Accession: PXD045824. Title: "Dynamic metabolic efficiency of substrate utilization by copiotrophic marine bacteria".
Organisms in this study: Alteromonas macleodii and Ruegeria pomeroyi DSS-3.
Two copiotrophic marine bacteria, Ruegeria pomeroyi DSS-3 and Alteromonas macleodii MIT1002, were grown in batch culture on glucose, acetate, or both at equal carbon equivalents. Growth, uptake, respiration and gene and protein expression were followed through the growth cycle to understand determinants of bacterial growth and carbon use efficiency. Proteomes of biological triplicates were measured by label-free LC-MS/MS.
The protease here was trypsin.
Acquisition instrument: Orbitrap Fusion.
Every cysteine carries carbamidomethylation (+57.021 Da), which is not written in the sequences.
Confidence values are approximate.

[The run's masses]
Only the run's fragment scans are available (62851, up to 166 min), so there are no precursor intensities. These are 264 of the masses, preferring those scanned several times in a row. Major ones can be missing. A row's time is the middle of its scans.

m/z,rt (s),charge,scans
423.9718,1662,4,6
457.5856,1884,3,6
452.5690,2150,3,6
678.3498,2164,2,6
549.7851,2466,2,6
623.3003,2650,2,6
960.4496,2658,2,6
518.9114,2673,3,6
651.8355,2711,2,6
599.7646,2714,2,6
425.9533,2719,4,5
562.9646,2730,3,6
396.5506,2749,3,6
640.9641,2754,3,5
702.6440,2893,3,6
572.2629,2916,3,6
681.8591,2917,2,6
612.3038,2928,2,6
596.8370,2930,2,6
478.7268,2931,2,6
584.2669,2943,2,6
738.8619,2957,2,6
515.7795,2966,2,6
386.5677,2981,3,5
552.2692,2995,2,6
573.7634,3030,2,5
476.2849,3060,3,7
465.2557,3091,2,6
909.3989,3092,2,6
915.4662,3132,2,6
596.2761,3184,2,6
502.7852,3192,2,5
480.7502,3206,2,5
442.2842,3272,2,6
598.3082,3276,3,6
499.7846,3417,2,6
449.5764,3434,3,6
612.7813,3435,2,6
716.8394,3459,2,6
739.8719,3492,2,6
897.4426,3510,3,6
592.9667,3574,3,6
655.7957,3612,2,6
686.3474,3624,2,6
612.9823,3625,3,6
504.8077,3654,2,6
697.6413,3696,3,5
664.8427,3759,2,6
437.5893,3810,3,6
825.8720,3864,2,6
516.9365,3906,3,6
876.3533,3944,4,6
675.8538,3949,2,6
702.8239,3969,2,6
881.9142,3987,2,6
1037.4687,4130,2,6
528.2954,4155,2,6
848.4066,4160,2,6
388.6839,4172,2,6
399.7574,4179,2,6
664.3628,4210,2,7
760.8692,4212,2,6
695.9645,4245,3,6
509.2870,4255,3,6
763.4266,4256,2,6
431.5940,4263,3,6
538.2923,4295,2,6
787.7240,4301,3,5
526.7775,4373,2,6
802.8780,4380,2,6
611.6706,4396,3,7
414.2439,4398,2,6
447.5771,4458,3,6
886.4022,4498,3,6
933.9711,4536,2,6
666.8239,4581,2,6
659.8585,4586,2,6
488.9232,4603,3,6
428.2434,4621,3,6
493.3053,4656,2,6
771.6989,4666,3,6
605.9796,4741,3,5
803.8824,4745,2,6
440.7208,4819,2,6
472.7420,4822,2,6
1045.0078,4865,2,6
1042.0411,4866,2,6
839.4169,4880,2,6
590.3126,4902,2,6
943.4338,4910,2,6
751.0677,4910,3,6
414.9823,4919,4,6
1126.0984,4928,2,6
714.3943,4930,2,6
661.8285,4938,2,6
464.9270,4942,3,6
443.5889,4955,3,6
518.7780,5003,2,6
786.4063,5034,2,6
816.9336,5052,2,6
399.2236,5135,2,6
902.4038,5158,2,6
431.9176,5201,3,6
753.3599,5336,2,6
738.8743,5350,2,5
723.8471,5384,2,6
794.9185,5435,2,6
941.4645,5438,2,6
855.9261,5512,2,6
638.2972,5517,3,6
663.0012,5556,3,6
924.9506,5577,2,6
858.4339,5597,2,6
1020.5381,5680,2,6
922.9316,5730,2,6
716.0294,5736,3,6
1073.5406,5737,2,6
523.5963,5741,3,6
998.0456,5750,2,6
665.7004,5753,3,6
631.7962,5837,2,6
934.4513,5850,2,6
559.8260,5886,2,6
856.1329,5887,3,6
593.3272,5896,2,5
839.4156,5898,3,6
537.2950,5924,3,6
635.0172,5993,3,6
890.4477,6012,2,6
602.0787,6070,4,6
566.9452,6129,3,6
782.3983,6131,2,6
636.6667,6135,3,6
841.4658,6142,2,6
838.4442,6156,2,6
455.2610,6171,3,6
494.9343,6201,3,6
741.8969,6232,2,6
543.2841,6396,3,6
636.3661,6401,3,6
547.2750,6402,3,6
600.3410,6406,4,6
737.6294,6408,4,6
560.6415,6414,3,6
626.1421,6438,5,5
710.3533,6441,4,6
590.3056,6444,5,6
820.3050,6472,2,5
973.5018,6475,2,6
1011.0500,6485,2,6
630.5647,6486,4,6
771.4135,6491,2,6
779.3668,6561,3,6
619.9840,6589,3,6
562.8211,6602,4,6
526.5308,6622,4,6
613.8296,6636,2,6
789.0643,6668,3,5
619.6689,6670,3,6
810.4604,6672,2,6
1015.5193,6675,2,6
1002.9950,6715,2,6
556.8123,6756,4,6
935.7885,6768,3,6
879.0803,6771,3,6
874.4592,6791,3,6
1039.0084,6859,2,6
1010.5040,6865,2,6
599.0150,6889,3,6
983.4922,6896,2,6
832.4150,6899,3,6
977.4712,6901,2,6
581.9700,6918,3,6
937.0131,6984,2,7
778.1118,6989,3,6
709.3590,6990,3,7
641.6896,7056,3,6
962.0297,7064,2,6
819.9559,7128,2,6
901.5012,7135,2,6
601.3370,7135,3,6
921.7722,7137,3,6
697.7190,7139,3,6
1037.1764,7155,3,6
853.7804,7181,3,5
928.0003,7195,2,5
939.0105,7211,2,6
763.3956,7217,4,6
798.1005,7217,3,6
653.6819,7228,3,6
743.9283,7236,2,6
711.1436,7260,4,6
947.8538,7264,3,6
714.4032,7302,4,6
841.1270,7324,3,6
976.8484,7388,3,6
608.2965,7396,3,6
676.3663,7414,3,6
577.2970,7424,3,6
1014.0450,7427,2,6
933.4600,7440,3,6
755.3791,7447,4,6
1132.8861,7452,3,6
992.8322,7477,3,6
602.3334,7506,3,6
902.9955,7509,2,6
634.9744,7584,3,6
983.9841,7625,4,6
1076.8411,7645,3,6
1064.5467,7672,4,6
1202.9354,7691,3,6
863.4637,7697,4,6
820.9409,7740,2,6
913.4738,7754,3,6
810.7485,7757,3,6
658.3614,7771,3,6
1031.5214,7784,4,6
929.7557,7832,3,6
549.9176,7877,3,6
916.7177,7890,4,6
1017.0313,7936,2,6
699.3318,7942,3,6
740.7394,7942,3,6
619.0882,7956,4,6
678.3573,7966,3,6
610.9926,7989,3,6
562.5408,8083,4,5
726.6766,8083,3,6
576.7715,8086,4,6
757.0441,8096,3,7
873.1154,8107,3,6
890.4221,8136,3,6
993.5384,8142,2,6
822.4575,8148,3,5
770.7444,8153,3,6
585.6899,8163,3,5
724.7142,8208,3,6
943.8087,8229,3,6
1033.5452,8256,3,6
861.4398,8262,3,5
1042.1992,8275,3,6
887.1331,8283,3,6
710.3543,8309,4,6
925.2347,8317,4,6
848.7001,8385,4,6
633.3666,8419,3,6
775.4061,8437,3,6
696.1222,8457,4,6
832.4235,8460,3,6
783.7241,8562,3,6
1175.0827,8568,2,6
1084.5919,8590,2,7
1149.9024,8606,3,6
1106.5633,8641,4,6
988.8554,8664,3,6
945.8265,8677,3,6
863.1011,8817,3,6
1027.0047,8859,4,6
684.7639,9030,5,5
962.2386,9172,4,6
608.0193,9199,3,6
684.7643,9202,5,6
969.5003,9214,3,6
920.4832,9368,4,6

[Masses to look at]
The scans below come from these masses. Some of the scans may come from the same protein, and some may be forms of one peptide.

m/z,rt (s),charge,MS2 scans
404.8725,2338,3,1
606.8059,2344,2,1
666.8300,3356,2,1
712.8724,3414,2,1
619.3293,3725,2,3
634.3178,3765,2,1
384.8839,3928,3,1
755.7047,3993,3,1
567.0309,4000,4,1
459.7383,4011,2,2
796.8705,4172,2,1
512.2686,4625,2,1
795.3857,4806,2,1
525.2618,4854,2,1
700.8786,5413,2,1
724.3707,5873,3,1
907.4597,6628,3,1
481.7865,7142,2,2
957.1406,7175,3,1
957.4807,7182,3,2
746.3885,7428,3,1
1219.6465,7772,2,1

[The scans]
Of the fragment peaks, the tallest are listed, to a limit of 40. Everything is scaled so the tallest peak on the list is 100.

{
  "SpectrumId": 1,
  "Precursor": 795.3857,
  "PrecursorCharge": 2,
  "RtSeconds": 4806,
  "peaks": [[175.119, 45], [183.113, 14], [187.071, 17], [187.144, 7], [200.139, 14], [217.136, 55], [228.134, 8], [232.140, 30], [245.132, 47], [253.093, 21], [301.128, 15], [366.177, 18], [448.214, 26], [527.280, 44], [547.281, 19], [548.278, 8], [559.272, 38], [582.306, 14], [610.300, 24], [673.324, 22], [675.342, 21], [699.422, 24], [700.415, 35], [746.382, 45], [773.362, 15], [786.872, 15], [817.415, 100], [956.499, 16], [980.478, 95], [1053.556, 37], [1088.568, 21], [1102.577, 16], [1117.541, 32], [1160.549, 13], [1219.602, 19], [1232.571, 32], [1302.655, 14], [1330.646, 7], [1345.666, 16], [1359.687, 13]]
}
Interpreted peaks: [(817.415, "y_8"), (980.478, "y_9"), (217.136, "a_2"), (245.132, "b_2"), (175.119, "y_1"), (746.382, "y_7"), (559.272, "y_10^2+"), (1232.571, "y_11"), (1117.541, "y_10"), (232.140, "y_2"), (448.214, "y_4"), (610.300, "b_5"), (673.324, "y_12^2+"), (675.342, "y_6"), (253.093, "int(DH)"), (547.281, "y_5"), (366.177, "int(LDH)"), (187.071, "int(EG)"), (301.128, "int(HY)"), (773.362, "b_6"), (786.872, "prec-NH3^2+"), (200.139, "int(QV-CO)"), (582.306, "a_5"), (228.134, "int(QV)")]
Ranked matches:
1. MLLDHYAAQVSEGR, 90%

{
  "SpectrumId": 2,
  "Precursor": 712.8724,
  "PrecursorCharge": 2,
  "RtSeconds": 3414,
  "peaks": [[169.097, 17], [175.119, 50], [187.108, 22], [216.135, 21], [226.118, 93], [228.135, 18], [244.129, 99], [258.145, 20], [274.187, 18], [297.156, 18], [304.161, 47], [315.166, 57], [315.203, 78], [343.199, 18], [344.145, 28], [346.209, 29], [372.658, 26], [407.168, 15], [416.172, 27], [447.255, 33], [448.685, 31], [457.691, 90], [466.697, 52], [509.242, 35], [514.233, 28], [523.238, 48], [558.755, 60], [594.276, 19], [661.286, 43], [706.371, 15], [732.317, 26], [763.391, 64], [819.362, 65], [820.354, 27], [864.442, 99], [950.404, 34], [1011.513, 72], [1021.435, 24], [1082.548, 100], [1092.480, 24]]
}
Interpreted peaks: [(1082.548, "y_11"), (244.129, "b_3"), (864.442, "y_9"), (226.118, "b_3-H2O"), (315.203, "a_4"), (1011.513, "y_10"), (763.391, "y_8"), (315.166, "int(SGVA)"), (447.255, "y_4"), (346.209, "y_3"), (187.108, "b_2"), (216.135, "a_3"), (258.145, "y_2-NH3"), (343.199, "b_4"), (228.135, "int(GVA)"), (169.097, "b_2-H2O"), (706.371, "y_7")]
Ranked matches:
1. VSGVAFTGSTATAQK, 99%
Probable second peptide in the scan: DRDYHGSTLAAMSAGGQDER (3+, m/z 712.98): y_1 175.119, y_2 304.161, y_6 661.286, y_8 819.362, y_9 950.404, y_10 1021.435, y_11 1092.480

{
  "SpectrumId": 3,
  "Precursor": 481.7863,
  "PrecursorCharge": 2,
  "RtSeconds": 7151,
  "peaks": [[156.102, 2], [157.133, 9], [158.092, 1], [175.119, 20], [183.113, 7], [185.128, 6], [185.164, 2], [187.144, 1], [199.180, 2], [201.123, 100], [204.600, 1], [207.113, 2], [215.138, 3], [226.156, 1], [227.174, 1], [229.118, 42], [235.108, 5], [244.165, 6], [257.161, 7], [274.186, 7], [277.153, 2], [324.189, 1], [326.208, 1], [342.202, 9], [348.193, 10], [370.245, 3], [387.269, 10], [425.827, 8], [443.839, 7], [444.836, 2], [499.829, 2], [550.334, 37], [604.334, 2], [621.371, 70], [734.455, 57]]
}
Interpreted peaks: [(201.123, "a_2"), (621.371, "y_5"), (734.455, "y_6"), (229.118, "b_2"), (550.334, "y_4"), (175.119, "y_1"), (348.193, "int(LAY)"), (387.269, "y_3"), (342.202, "b_3"), (157.133, "int(LA-CO)"), (257.161, "y_2-NH3"), (274.186, "y_2"), (185.128, "int(LA)"), (235.108, "int(AY)"), (370.245, "y_3-NH3"), (207.113, "int(AY-CO)"), (199.180, "int(LL-CO)"), (277.153, "int(YL)"), (158.092, "y_1-NH3"), (324.189, "b_3-H2O"), (227.174, "int(LL)")]
Ranked matches:
1. DLLAYLVR, 99%

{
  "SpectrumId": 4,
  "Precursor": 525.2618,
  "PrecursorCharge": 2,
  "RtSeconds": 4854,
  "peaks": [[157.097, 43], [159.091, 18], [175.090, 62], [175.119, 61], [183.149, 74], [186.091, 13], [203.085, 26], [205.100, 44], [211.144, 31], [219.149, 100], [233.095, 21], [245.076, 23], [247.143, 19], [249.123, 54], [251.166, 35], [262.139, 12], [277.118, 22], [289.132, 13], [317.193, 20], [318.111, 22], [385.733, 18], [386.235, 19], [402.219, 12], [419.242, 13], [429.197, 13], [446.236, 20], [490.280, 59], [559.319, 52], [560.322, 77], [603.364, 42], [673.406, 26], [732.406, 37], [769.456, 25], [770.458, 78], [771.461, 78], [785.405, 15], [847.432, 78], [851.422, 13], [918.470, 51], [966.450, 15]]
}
Interpreted peaks: [(847.432, "y_7"), (175.090, "a_2"), (175.119, "y_1"), (490.280, "y_4"), (918.470, "y_8"), (603.364, "y_5"), (732.406, "y_6"), (203.085, "b_2"), (318.111, "b_3"), (419.242, "y_3"), (429.197, "int(ADEI)"), (289.132, "y_2-NH3"), (402.219, "y_3-NH3")]
Ranked matches:
1. MADEIALMR, 90%

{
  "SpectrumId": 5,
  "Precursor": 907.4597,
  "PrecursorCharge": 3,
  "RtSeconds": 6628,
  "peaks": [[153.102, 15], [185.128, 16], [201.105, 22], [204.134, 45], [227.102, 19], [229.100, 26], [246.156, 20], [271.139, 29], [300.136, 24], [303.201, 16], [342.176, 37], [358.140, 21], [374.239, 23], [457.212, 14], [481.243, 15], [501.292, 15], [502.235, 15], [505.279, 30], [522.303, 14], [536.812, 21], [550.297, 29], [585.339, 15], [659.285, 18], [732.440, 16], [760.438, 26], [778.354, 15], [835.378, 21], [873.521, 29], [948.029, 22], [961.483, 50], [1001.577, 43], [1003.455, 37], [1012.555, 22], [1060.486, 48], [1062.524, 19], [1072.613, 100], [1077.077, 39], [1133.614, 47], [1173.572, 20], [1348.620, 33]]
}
Interpreted peaks: nothing assigned
Ranked matches: unidentified

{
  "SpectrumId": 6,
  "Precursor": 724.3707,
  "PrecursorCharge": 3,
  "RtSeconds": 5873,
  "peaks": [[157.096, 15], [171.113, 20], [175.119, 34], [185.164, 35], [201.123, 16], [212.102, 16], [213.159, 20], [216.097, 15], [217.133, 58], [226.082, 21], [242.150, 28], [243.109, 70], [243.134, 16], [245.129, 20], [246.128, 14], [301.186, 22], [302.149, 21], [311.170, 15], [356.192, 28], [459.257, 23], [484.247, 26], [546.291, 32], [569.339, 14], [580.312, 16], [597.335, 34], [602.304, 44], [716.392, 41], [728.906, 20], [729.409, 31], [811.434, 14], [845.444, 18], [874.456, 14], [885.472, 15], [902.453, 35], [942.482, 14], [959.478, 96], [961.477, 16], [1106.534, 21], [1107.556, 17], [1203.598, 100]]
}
Interpreted peaks: [(1203.598, "y_13"), (959.478, "y_11"), (243.109, "b_2"), (217.133, "int(PF-CO)"), (602.304, "y_13^2+"), (716.392, "y_8"), (185.164, "int(IV-CO)"), (902.453, "y_10"), (597.335, "b_6"), (546.291, "y_6"), (356.192, "b_3"), (242.150, "int(QI)"), (484.247, "b_5"), (459.257, "y_5"), (301.186, "y_3"), (1106.534, "y_12"), (226.082, "b_2-NH3"), (302.149, "int(PFG)"), (245.129, "int(PF)"), (213.159, "int(IV)"), (171.113, "int(IG)"), (845.444, "y_9"), (580.312, "b_6-NH3"), (201.123, "int(LS)"), (216.097, "int(SQ)"), (157.096, "int(VG)"), (569.339, "a_6")]
Ranked matches:
1. NQIGAIVGSQPFGGEGLSGTGPK, 99%

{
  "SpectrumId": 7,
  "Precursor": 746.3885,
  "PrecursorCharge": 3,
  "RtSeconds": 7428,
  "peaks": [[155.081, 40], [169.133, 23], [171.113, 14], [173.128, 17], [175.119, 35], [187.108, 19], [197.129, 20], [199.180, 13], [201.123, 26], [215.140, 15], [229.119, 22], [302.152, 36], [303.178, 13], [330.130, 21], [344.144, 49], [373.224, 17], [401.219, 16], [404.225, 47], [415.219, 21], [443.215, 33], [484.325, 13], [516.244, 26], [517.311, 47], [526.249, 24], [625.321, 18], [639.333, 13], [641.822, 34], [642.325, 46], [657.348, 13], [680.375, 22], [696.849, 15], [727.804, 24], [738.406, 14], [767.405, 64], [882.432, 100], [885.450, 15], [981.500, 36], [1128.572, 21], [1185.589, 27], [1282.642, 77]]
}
Interpreted peaks: [(882.432, "y_8"), (1282.642, "y_12"), (767.405, "y_7"), (344.144, "b_3"), (404.225, "y_4"), (517.311, "y_5"), (642.325, "y_12^2+ isotope"), (155.081, "int(PG)"), (981.500, "y_9"), (302.152, "int(PGF)"), (175.119, "y_1"), (641.822, "y_12^2+"), (443.215, "b_4"), (1185.589, "y_11"), (201.123, "a_2"), (516.244, "int(PGFVD)"), (229.119, "b_2"), (680.375, "y_6"), (415.219, "a_4"), (330.130, "int(DDV)"), (1128.572, "y_10"), (197.129, "int(LT-H2O)"), (401.219, "int(PGFV)"), (215.140, "int(LT)"), (696.849, "y_13-H2O^2+"), (738.406, "b_7-H2O"), (171.113, "int(VA)"), (657.348, "b_6"), (639.333, "b_6-H2O"), (303.178, "y_3")]
Ranked matches:
1. LDDVLTVAQPGFVDSYLTAGR, 99%

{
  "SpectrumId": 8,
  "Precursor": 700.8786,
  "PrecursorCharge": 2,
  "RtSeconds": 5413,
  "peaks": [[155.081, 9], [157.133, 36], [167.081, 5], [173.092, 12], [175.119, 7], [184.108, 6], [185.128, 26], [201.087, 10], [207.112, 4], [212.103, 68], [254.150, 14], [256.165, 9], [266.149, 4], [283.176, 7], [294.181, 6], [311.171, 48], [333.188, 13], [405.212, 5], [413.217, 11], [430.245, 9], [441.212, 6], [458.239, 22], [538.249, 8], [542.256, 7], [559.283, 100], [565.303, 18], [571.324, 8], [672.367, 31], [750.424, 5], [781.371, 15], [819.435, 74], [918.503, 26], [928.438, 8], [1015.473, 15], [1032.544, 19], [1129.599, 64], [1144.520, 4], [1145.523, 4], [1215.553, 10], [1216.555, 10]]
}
Interpreted peaks: [(559.283, "y_5"), (819.435, "y_7"), (212.103, "int(PN)"), (1129.599, "y_10"), (311.171, "int(VPN)"), (672.367, "y_6"), (918.503, "y_8"), (458.239, "int(PNVF)"), (1032.544, "y_9"), (565.303, "y_10^2+"), (254.150, "b_3-H2O"), (333.188, "y_3"), (173.092, "b_2"), (155.081, "b_2-H2O"), (571.324, "int(PNVFI)"), (175.119, "y_1"), (542.256, "y_5-NH3"), (184.108, "int(PN-CO)")]
Ranked matches:
1. ATVPNVFIPETGR, 99%
Probable second peptide in the scan: AIAESFGSVDEFK (2+, m/z 700.34): b_2 185.128, b_3 256.165, y_2 294.181, y_4 538.249, y_7 781.371, y_8 928.438, y_9 1015.473, y_10 1144.520, y_11 1215.553

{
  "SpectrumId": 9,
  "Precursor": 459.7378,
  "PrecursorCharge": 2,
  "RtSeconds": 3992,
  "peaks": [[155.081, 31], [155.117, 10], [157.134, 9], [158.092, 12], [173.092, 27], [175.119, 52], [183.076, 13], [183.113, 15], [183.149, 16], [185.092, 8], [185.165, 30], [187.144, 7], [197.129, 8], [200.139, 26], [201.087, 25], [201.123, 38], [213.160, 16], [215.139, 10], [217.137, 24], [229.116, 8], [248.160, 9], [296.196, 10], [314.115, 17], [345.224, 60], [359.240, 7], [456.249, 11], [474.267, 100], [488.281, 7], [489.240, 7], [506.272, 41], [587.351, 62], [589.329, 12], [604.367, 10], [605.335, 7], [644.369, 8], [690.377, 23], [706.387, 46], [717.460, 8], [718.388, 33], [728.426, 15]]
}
Interpreted peaks: [(474.267, "y_4"), (587.351, "y_5"), (345.224, "y_3"), (175.119, "y_1"), (718.388, "y_6"), (173.092, "a_2"), (201.087, "b_2"), (314.115, "b_3-H2O"), (183.076, "b_2-H2O"), (158.092, "y_1-NH3")]
Ranked matches:
1. EAMIEGLR, 99%

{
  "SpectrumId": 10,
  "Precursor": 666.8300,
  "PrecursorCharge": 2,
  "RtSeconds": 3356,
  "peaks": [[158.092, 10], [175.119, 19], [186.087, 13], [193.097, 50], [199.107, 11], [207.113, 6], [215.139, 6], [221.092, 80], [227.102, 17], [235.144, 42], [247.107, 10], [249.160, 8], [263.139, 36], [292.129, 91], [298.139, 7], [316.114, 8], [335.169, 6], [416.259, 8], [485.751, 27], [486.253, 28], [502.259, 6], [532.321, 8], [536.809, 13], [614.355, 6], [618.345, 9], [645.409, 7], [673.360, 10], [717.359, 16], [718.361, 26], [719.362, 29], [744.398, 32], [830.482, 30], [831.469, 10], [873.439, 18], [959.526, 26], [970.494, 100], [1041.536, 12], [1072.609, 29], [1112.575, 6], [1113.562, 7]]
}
Interpreted peaks: [(970.494, "y_8"), (292.129, "b_3"), (221.092, "b_2"), (193.097, "a_2"), (744.398, "y_6"), (486.253, "y_8^2+ isotope"), (485.751, "y_8^2+"), (175.119, "y_1"), (873.439, "y_7"), (227.102, "int(PE)"), (1041.536, "y_9"), (199.107, "int(PE-CO)"), (158.092, "y_1-NH3"), (673.360, "y_5"), (416.259, "y_3"), (298.139, "int(APE)"), (1112.575, "y_10")]
Ranked matches:
1. GYAAPEAQEQLR, 99%

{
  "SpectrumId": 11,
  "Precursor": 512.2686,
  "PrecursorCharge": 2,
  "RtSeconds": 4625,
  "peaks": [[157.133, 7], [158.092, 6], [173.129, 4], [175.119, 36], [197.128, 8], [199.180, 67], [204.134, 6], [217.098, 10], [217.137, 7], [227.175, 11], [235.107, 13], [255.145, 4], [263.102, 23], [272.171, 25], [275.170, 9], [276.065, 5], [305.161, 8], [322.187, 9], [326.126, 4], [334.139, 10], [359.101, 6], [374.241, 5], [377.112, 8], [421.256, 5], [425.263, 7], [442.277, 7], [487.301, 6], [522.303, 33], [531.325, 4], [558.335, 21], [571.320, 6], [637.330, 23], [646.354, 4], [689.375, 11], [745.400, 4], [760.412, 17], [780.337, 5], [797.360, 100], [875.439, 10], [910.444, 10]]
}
Interpreted peaks: [(797.360, "y_6"), (199.180, "a_2"), (175.119, "y_1"), (522.303, "y_4"), (637.330, "y_5"), (227.175, "b_2"), (910.444, "y_7"), (322.187, "y_2"), (305.161, "y_2-NH3"), (377.112, "int(CDT)"), (359.101, "int(CDT-H2O)"), (158.092, "y_1-NH3"), (421.256, "y_3"), (276.065, "int(CD)"), (780.337, "y_6-NH3")]
Ranked matches:
1. LICDTVFR, 99%

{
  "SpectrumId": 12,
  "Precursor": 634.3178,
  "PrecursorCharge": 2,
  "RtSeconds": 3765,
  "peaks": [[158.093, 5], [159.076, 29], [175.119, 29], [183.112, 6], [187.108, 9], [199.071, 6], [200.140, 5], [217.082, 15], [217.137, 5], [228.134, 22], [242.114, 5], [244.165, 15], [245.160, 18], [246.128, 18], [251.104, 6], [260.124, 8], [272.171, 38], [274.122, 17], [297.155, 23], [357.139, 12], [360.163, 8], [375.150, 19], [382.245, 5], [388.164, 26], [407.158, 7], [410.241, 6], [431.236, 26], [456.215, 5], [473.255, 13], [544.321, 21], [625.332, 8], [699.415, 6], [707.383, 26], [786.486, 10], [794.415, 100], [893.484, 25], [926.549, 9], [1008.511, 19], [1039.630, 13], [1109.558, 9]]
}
Interpreted peaks: [(794.415, "y_7"), (159.076, "b_2"), (175.119, "y_1"), (707.383, "y_6"), (431.236, "y_4"), (893.484, "y_8"), (544.321, "y_5"), (1008.511, "y_9"), (375.150, "b_4"), (217.082, "int(TD)"), (357.139, "b_4-H2O"), (1109.558, "y_10"), (187.108, "int(VS)"), (260.124, "b_3"), (251.104, "int(SY)"), (199.071, "int(TD-H2O)"), (242.114, "b_3-H2O"), (158.093, "y_1-NH3")]
Ranked matches:
1. SATDVSYIANAR, 99%

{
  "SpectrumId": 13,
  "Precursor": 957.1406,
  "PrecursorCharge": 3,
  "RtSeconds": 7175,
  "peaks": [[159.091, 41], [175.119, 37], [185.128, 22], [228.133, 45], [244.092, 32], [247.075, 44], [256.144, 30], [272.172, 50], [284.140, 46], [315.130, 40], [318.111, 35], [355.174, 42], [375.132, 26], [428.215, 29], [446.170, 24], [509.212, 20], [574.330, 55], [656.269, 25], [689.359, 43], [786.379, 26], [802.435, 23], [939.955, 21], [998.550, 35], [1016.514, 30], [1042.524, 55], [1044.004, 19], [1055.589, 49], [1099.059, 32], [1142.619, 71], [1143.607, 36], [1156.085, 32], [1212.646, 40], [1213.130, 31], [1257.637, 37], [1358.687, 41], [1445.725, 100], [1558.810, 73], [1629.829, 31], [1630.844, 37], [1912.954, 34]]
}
Interpreted peaks: [(1445.725, "y_14"), (1558.810, "y_15"), (1142.619, "y_11"), (1042.524, "y_20^2+"), (574.330, "y_5"), (1055.589, "y_10"), (284.140, "int(PW)"), (228.133, "int(LN)"), (247.075, "int(MD)"), (689.359, "y_6"), (355.174, "int(PWA)"), (1358.687, "y_13"), (159.091, "imm(W)"), (1212.646, "y_23^2+"), (1630.844, "y_16 isotope"), (1257.637, "y_12"), (998.550, "y_9"), (318.111, "int(AMD)"), (1912.954, "y_18"), (1156.085, "y_22^2+"), (1099.059, "y_21^2+"), (1629.829, "y_16"), (256.144, "int(PW-CO)"), (786.379, "b_8"), (375.132, "b_4"), (656.269, "b_7-NH3"), (446.170, "b_5"), (802.435, "y_7"), (185.128, "int(AL)")]
Ranked matches:
1. GAMDALNLGNPWALSTDSGPVIDEAARK, 99%

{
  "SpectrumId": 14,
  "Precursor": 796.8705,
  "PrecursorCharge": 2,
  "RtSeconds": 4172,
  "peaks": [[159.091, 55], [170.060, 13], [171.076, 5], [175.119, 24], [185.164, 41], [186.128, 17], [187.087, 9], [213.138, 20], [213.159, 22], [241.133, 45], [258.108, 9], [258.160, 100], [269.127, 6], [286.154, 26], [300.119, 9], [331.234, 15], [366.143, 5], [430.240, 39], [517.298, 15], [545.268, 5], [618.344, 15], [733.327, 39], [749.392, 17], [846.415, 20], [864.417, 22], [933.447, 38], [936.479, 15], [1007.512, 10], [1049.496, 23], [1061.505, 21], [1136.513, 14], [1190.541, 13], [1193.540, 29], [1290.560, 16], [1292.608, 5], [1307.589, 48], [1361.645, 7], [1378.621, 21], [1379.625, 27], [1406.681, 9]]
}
Interpreted peaks: [(258.160, "a_2"), (159.091, "imm(W)"), (1307.589, "y_13"), (1193.540, "y_12"), (286.154, "b_2"), (1049.496, "y_10"), (864.417, "y_8"), (846.415, "y_8-H2O"), (749.392, "y_7"), (1290.560, "y_13-NH3"), (517.298, "y_5"), (618.344, "y_6"), (331.234, "y_3"), (1136.513, "y_11"), (258.108, "int(GEA)"), (1406.681, "y_14")]
Ranked matches:
1. WVNGSGQDMTGEALK, 99%
Probable second peptide in the scan: LVSTEQSLGMDTGPR (2+, m/z 795.89): y_1 175.119, b_2 213.159, y_4 430.240, y_5 545.268, y_7 733.327, y_9 933.447, y_10 1061.505, y_11 1190.541, y_13 1378.621

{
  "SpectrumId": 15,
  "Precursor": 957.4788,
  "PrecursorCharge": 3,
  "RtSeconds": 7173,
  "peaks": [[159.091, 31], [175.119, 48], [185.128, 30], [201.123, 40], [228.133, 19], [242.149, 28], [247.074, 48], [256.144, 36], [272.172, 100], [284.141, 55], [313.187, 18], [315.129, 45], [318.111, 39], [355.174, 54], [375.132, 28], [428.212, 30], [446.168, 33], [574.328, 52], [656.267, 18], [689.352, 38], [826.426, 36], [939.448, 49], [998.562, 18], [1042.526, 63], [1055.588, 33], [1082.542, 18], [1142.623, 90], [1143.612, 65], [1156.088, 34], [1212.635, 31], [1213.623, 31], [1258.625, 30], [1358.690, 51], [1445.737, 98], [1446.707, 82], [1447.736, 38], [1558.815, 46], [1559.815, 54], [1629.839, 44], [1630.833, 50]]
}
Interpreted peaks: [(1445.737, "y_14"), (1142.623, "y_11"), (1042.526, "y_20^2+"), (284.141, "int(PW)"), (1559.815, "y_15 isotope"), (355.174, "int(PWA)"), (574.328, "y_5"), (1358.690, "y_13"), (1630.833, "y_16 isotope"), (939.448, "b_10-H2O"), (247.074, "int(MD)"), (1558.815, "y_15"), (1629.839, "y_16"), (201.123, "int(LS)"), (318.111, "int(AMD)"), (689.352, "y_6"), (256.144, "int(PW-CO)"), (1156.088, "y_22^2+"), (446.168, "b_5"), (1055.588, "y_10"), (1212.635, "y_23^2+"), (159.091, "imm(W)"), (185.128, "int(AL)"), (375.132, "b_4"), (228.133, "int(LN)"), (656.267, "b_7-NH3"), (998.562, "y_9")]
Ranked matches:
1. GAMDALNLGNPWALSTDSGPVIDEAARK isolated at M+1, 90%

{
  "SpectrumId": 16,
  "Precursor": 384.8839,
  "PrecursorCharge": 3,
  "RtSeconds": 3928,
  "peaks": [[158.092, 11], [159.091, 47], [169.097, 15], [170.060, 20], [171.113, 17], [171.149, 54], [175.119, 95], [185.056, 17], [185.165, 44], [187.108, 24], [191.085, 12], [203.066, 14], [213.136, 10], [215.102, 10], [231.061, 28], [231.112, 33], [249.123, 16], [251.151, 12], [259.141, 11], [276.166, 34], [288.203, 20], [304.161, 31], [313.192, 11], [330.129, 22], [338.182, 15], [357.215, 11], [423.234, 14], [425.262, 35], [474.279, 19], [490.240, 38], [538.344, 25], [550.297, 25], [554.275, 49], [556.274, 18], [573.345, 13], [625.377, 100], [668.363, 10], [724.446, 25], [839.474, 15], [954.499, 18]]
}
Interpreted peaks: [(625.377, "y_5"), (175.119, "y_1"), (171.149, "a_2"), (425.262, "y_3"), (231.061, "int(DD)"), (538.344, "y_4"), (724.446, "y_6"), (187.108, "int(VS)"), (330.129, "int(VDD)"), (288.203, "y_2"), (954.499, "y_8"), (839.474, "y_7"), (169.097, "int(VS-H2O)"), (338.182, "int(SLH)"), (203.066, "int(DD-CO)"), (251.151, "int(LH)"), (158.092, "y_1-NH3"), (313.192, "y_5^2+"), (215.102, "int(VD)"), (213.136, "y_3^2+")]
Ranked matches:
1. VVDDVSLHIR, 99%

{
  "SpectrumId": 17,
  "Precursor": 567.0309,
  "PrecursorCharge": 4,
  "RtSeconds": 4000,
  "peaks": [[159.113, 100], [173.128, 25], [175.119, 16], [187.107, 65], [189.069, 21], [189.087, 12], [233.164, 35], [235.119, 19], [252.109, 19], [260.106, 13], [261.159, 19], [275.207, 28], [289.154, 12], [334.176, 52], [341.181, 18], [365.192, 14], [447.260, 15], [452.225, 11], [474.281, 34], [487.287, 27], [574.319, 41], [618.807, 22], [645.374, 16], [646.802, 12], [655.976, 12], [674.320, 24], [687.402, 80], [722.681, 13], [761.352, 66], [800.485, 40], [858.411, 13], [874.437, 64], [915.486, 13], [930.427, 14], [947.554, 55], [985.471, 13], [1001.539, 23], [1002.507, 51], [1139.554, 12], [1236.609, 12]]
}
Interpreted peaks: [(159.113, "a_2"), (761.352, "y_7"), (187.107, "b_2"), (874.437, "y_8"), (674.320, "y_6"), (618.807, "y_11^2+"), (252.109, "int(GGH)"), (235.119, "int(PH)"), (175.119, "y_1"), (365.192, "int(LGGH)"), (985.471, "y_9-NH3"), (722.681, "y_20^3+"), (1236.609, "y_11"), (655.976, "y_18^3+"), (1139.554, "y_10")]
Ranked matches:
1. VSLGGHIDSYPHQLSGGEQQR, 99%
Probable second peptide in the scan: SVFIISPDKK (2+, m/z 567.33): y_2 275.207, b_3 334.176, b_4 447.260, y_4 487.287, y_5 574.319, y_6 687.402, y_7 800.485, y_8 947.554

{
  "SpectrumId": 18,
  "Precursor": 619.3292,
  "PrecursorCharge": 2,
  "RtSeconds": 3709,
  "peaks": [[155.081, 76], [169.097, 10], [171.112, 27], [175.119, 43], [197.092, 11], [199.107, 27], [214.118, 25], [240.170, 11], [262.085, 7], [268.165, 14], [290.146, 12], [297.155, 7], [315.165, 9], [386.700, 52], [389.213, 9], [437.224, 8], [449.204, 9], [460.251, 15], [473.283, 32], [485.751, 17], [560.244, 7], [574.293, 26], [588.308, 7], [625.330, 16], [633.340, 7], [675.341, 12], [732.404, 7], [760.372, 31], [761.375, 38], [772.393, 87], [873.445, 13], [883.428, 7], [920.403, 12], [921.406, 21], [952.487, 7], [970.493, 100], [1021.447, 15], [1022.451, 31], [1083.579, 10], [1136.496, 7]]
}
Interpreted peaks: [(970.493, "y_10"), (772.393, "y_8"), (155.081, "b_2"), (386.700, "y_8^2+"), (175.119, "y_1"), (473.283, "y_5"), (199.107, "int(PT)"), (171.112, "int(VA)"), (485.751, "y_10^2+"), (268.165, "b_3"), (873.445, "y_9"), (675.341, "y_7"), (240.170, "a_3"), (1083.579, "y_11"), (437.224, "y_9^2+"), (588.308, "y_6"), (952.487, "y_10-H2O")]
Ranked matches:
1. GPLPTPSDGVAAR, 99%
Probable second peptide in the scan: VNTCWNAVDR (2+, m/z 617.78): b_2 214.118, y_2 290.146, b_3 315.165, y_3 389.213, y_4 460.251, y_5 574.293, y_6 760.372, y_7 920.403, y_8 1021.447

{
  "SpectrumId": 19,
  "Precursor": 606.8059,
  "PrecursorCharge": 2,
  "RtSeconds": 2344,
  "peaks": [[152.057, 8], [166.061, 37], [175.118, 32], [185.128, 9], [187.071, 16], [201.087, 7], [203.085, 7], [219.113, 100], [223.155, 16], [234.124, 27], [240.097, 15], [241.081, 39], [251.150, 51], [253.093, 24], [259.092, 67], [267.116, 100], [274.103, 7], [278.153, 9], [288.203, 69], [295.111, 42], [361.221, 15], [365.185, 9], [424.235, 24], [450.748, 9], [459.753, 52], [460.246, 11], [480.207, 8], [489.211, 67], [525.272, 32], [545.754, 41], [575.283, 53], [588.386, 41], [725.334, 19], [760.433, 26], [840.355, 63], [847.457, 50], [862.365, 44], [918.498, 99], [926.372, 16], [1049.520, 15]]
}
Interpreted peaks: [(267.116, "a_2"), (918.498, "y_9"), (459.753, "y_9^2+"), (847.457, "y_8"), (295.111, "b_2"), (588.386, "y_5"), (175.118, "y_1"), (525.272, "y_10^2+"), (760.433, "y_7"), (424.235, "y_8^2+"), (361.221, "y_3"), (450.748, "y_9-H2O^2+")]
Ranked matches:
1. YMASGDKVVSR, 99%

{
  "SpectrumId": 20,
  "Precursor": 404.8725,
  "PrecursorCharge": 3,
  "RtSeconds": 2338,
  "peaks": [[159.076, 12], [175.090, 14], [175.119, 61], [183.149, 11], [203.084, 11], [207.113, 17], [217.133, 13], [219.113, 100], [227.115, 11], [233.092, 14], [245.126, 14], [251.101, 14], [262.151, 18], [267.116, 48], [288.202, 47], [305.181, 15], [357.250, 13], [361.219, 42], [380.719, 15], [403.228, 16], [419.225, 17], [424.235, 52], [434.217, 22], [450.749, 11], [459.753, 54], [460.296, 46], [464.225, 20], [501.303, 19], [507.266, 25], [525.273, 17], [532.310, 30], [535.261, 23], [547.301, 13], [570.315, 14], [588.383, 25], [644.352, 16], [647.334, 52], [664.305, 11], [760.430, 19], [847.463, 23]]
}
The same neutral mass as scan 19, at another charge and at about the same time. Recurring here: scan 19's y_1, y_3, y_5, y_7, y_8, y_8^2+, y_9^2+ and y_10^2+.
Interpreted peaks: [(175.119, "y_1"), (459.753, "y_9^2+"), (424.235, "y_8^2+"), (267.116, "a_2"), (361.219, "y_3"), (588.383, "y_5"), (847.463, "y_8"), (760.430, "y_7"), (262.151, "y_2"), (525.273, "y_10^2+"), (380.719, "y_7^2+"), (245.126, "y_2-NH3"), (175.090, "int(MA-CO)"), (159.076, "int(AS)"), (450.749, "y_9-H2O^2+"), (203.084, "int(MA)")]
Ranked matches:
1. YMASGDKVVSR, 99%

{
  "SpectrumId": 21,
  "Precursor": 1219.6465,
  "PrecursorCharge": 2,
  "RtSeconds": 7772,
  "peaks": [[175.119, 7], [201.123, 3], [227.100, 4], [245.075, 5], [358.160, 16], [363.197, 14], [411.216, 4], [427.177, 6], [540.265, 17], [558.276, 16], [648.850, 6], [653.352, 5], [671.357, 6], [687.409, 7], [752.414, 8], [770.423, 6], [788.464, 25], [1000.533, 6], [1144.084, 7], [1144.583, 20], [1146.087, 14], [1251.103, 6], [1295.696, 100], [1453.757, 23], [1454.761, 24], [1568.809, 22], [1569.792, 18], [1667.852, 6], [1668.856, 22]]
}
Interpreted peaks: [(1295.696, "y_13"), (788.464, "y_8"), (1454.761, "y_15 isotope"), (1453.757, "y_15"), (1568.809, "y_16"), (1668.856, "y_17 isotope"), (540.265, "b_5-H2O"), (358.160, "int(LDE)"), (558.276, "b_5"), (363.197, "y_3"), (752.414, "b_7-H2O"), (175.119, "y_1"), (1667.852, "y_17"), (1000.533, "y_10"), (671.357, "b_6"), (770.423, "b_7"), (245.075, "int(DE)"), (653.352, "b_6-H2O"), (411.216, "b_4-H2O"), (201.123, "b_2")]
Ranked matches:
1. SLLDELVVDGTPPTPDGLAAISTR isolated at M+1, 90%

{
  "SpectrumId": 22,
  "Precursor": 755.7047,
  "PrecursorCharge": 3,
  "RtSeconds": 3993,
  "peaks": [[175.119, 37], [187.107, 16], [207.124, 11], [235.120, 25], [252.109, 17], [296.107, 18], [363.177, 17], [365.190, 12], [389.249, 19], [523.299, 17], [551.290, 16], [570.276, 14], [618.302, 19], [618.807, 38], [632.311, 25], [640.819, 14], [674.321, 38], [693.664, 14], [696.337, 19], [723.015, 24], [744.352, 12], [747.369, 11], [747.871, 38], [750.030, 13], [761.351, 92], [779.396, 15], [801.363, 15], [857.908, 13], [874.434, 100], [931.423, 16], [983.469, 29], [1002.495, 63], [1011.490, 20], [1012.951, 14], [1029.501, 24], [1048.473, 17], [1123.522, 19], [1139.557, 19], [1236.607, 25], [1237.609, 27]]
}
Same neutral mass as scan 17, in a different charge state and at about the same time. Recurring here: that scan's b_2, y_1, y_6, y_7, y_8, y_10, y_11 and y_11^2+.
Interpreted peaks: [(874.434, "y_8"), (761.351, "y_7"), (1002.495, "y_9"), (618.807, "y_11^2+"), (674.321, "y_6"), (175.119, "y_1"), (983.469, "y_18^2+"), (1237.609, "y_11 isotope"), (235.120, "int(PH)"), (1236.607, "y_11"), (632.311, "b_12^2+"), (1029.501, "b_10"), (1011.490, "b_10-H2O"), (1139.557, "y_10"), (696.337, "b_13^2+"), (363.177, "int(PHQ)"), (252.109, "int(GGH)"), (523.299, "a_6"), (187.107, "b_2"), (551.290, "b_6"), (801.363, "y_14^2+"), (779.396, "b_8"), (570.276, "y_10^2+"), (857.908, "y_15^2+"), (750.030, "prec-NH3^3+"), (365.190, "int(LGGH)"), (207.124, "int(PH-CO)")]
Ranked matches:
1. VSLGGHIDSYPHQLSGGEQQR, 99%

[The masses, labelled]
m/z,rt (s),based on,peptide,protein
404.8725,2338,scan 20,YMASGDKVVSR,"Glycosyl transferase, group 2 family protein (Q5LQ47)"
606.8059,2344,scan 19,YMASGDKVVSR,"Glycosyl transferase, group 2 family protein (Q5LQ47)"
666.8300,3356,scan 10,GYAAPEAQEQLR,"Glycosyl transferase, group 2 family protein (Q5LQ47)"
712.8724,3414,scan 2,VSGVAFTGSTATAQK,putA
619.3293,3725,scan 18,GPLPTPSDGVAAR,"Iron ABC transporter, ATP-binding protein, putative (Q5LQ07)"
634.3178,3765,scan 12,SATDVSYIANAR,putA
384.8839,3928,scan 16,VVDDVSLHIR,"Iron ABC transporter, ATP-binding protein, putative (Q5LQ07)"
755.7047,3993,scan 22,VSLGGHIDSYPHQLSGGEQQR,"Iron ABC transporter, ATP-binding protein, putative (Q5LQ07)"
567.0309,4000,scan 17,VSLGGHIDSYPHQLSGGEQQR,"Iron ABC transporter, ATP-binding protein, putative (Q5LQ07)"
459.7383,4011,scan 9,EAMIEGLR,"Glycosyl transferase, group 2 family protein (Q5LQ47)"
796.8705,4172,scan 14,WVNGSGQDMTGEALK,"Glycosyl transferase, group 2 family protein (Q5LQ47)"
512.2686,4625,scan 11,LICDTVFR,"Iron ABC transporter, ATP-binding protein, putative (Q5LQ07)"
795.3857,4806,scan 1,MLLDHYAAQVSEGR,"Glycosyl transferase, group 2 family protein (Q5LQ47)"
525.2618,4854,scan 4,MADEIALMR,"Iron ABC transporter, ATP-binding protein, putative (Q5LQ07)"
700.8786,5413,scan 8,ATVPNVFIPETGR,"Iron ABC transporter, ATP-binding protein, putative (Q5LQ07)"
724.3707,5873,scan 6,NQIGAIVGSQPFGGEGLSGTGPK,putA
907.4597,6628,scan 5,unlabelled,-
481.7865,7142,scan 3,DLLAYLVR,putA
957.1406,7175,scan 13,GAMDALNLGNPWALSTDSGPVIDEAARK,putA
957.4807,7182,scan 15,GAMDALNLGNPWALSTDSGPVIDEAARK isolated at M+1,putA
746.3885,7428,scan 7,LDDVLTVAQPGFVDSYLTAGR,Recombinase XerC (Q5LNS4)
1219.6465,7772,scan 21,SLLDELVVDGTPPTPDGLAAISTR isolated at M+1,"Glycosyl transferase, group 2 family protein (Q5LQ47)"

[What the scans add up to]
- Scans 1, 9, 10, 14, 19, 20 and 21: 6 peptides of Glycosyl transferase, group 2 family protein (SPO2649, Q5LQ47). These scans cover residues 65-84, 138-151, 272-282, 287-310 and 645-659 of its 793 residues.
- Scans 2, 3, 6, 12, 13 and 15: 5 peptides of Bifunctional protein PutA (putA, Q5LP42). These scans cover residues 369-380, 449-456, 727-741, 815-842 and 945-967 of its 1134 residues.
- Scans 4, 8, 11, 16, 17, 18 and 22: 6 peptides of Iron ABC transporter, ATP-binding protein, putative (SPO2689, Q5LQ07). These scans cover residues 24-33, 72-79, 128-148, 207-215, 293-305 and 333-345 of its 365 residues.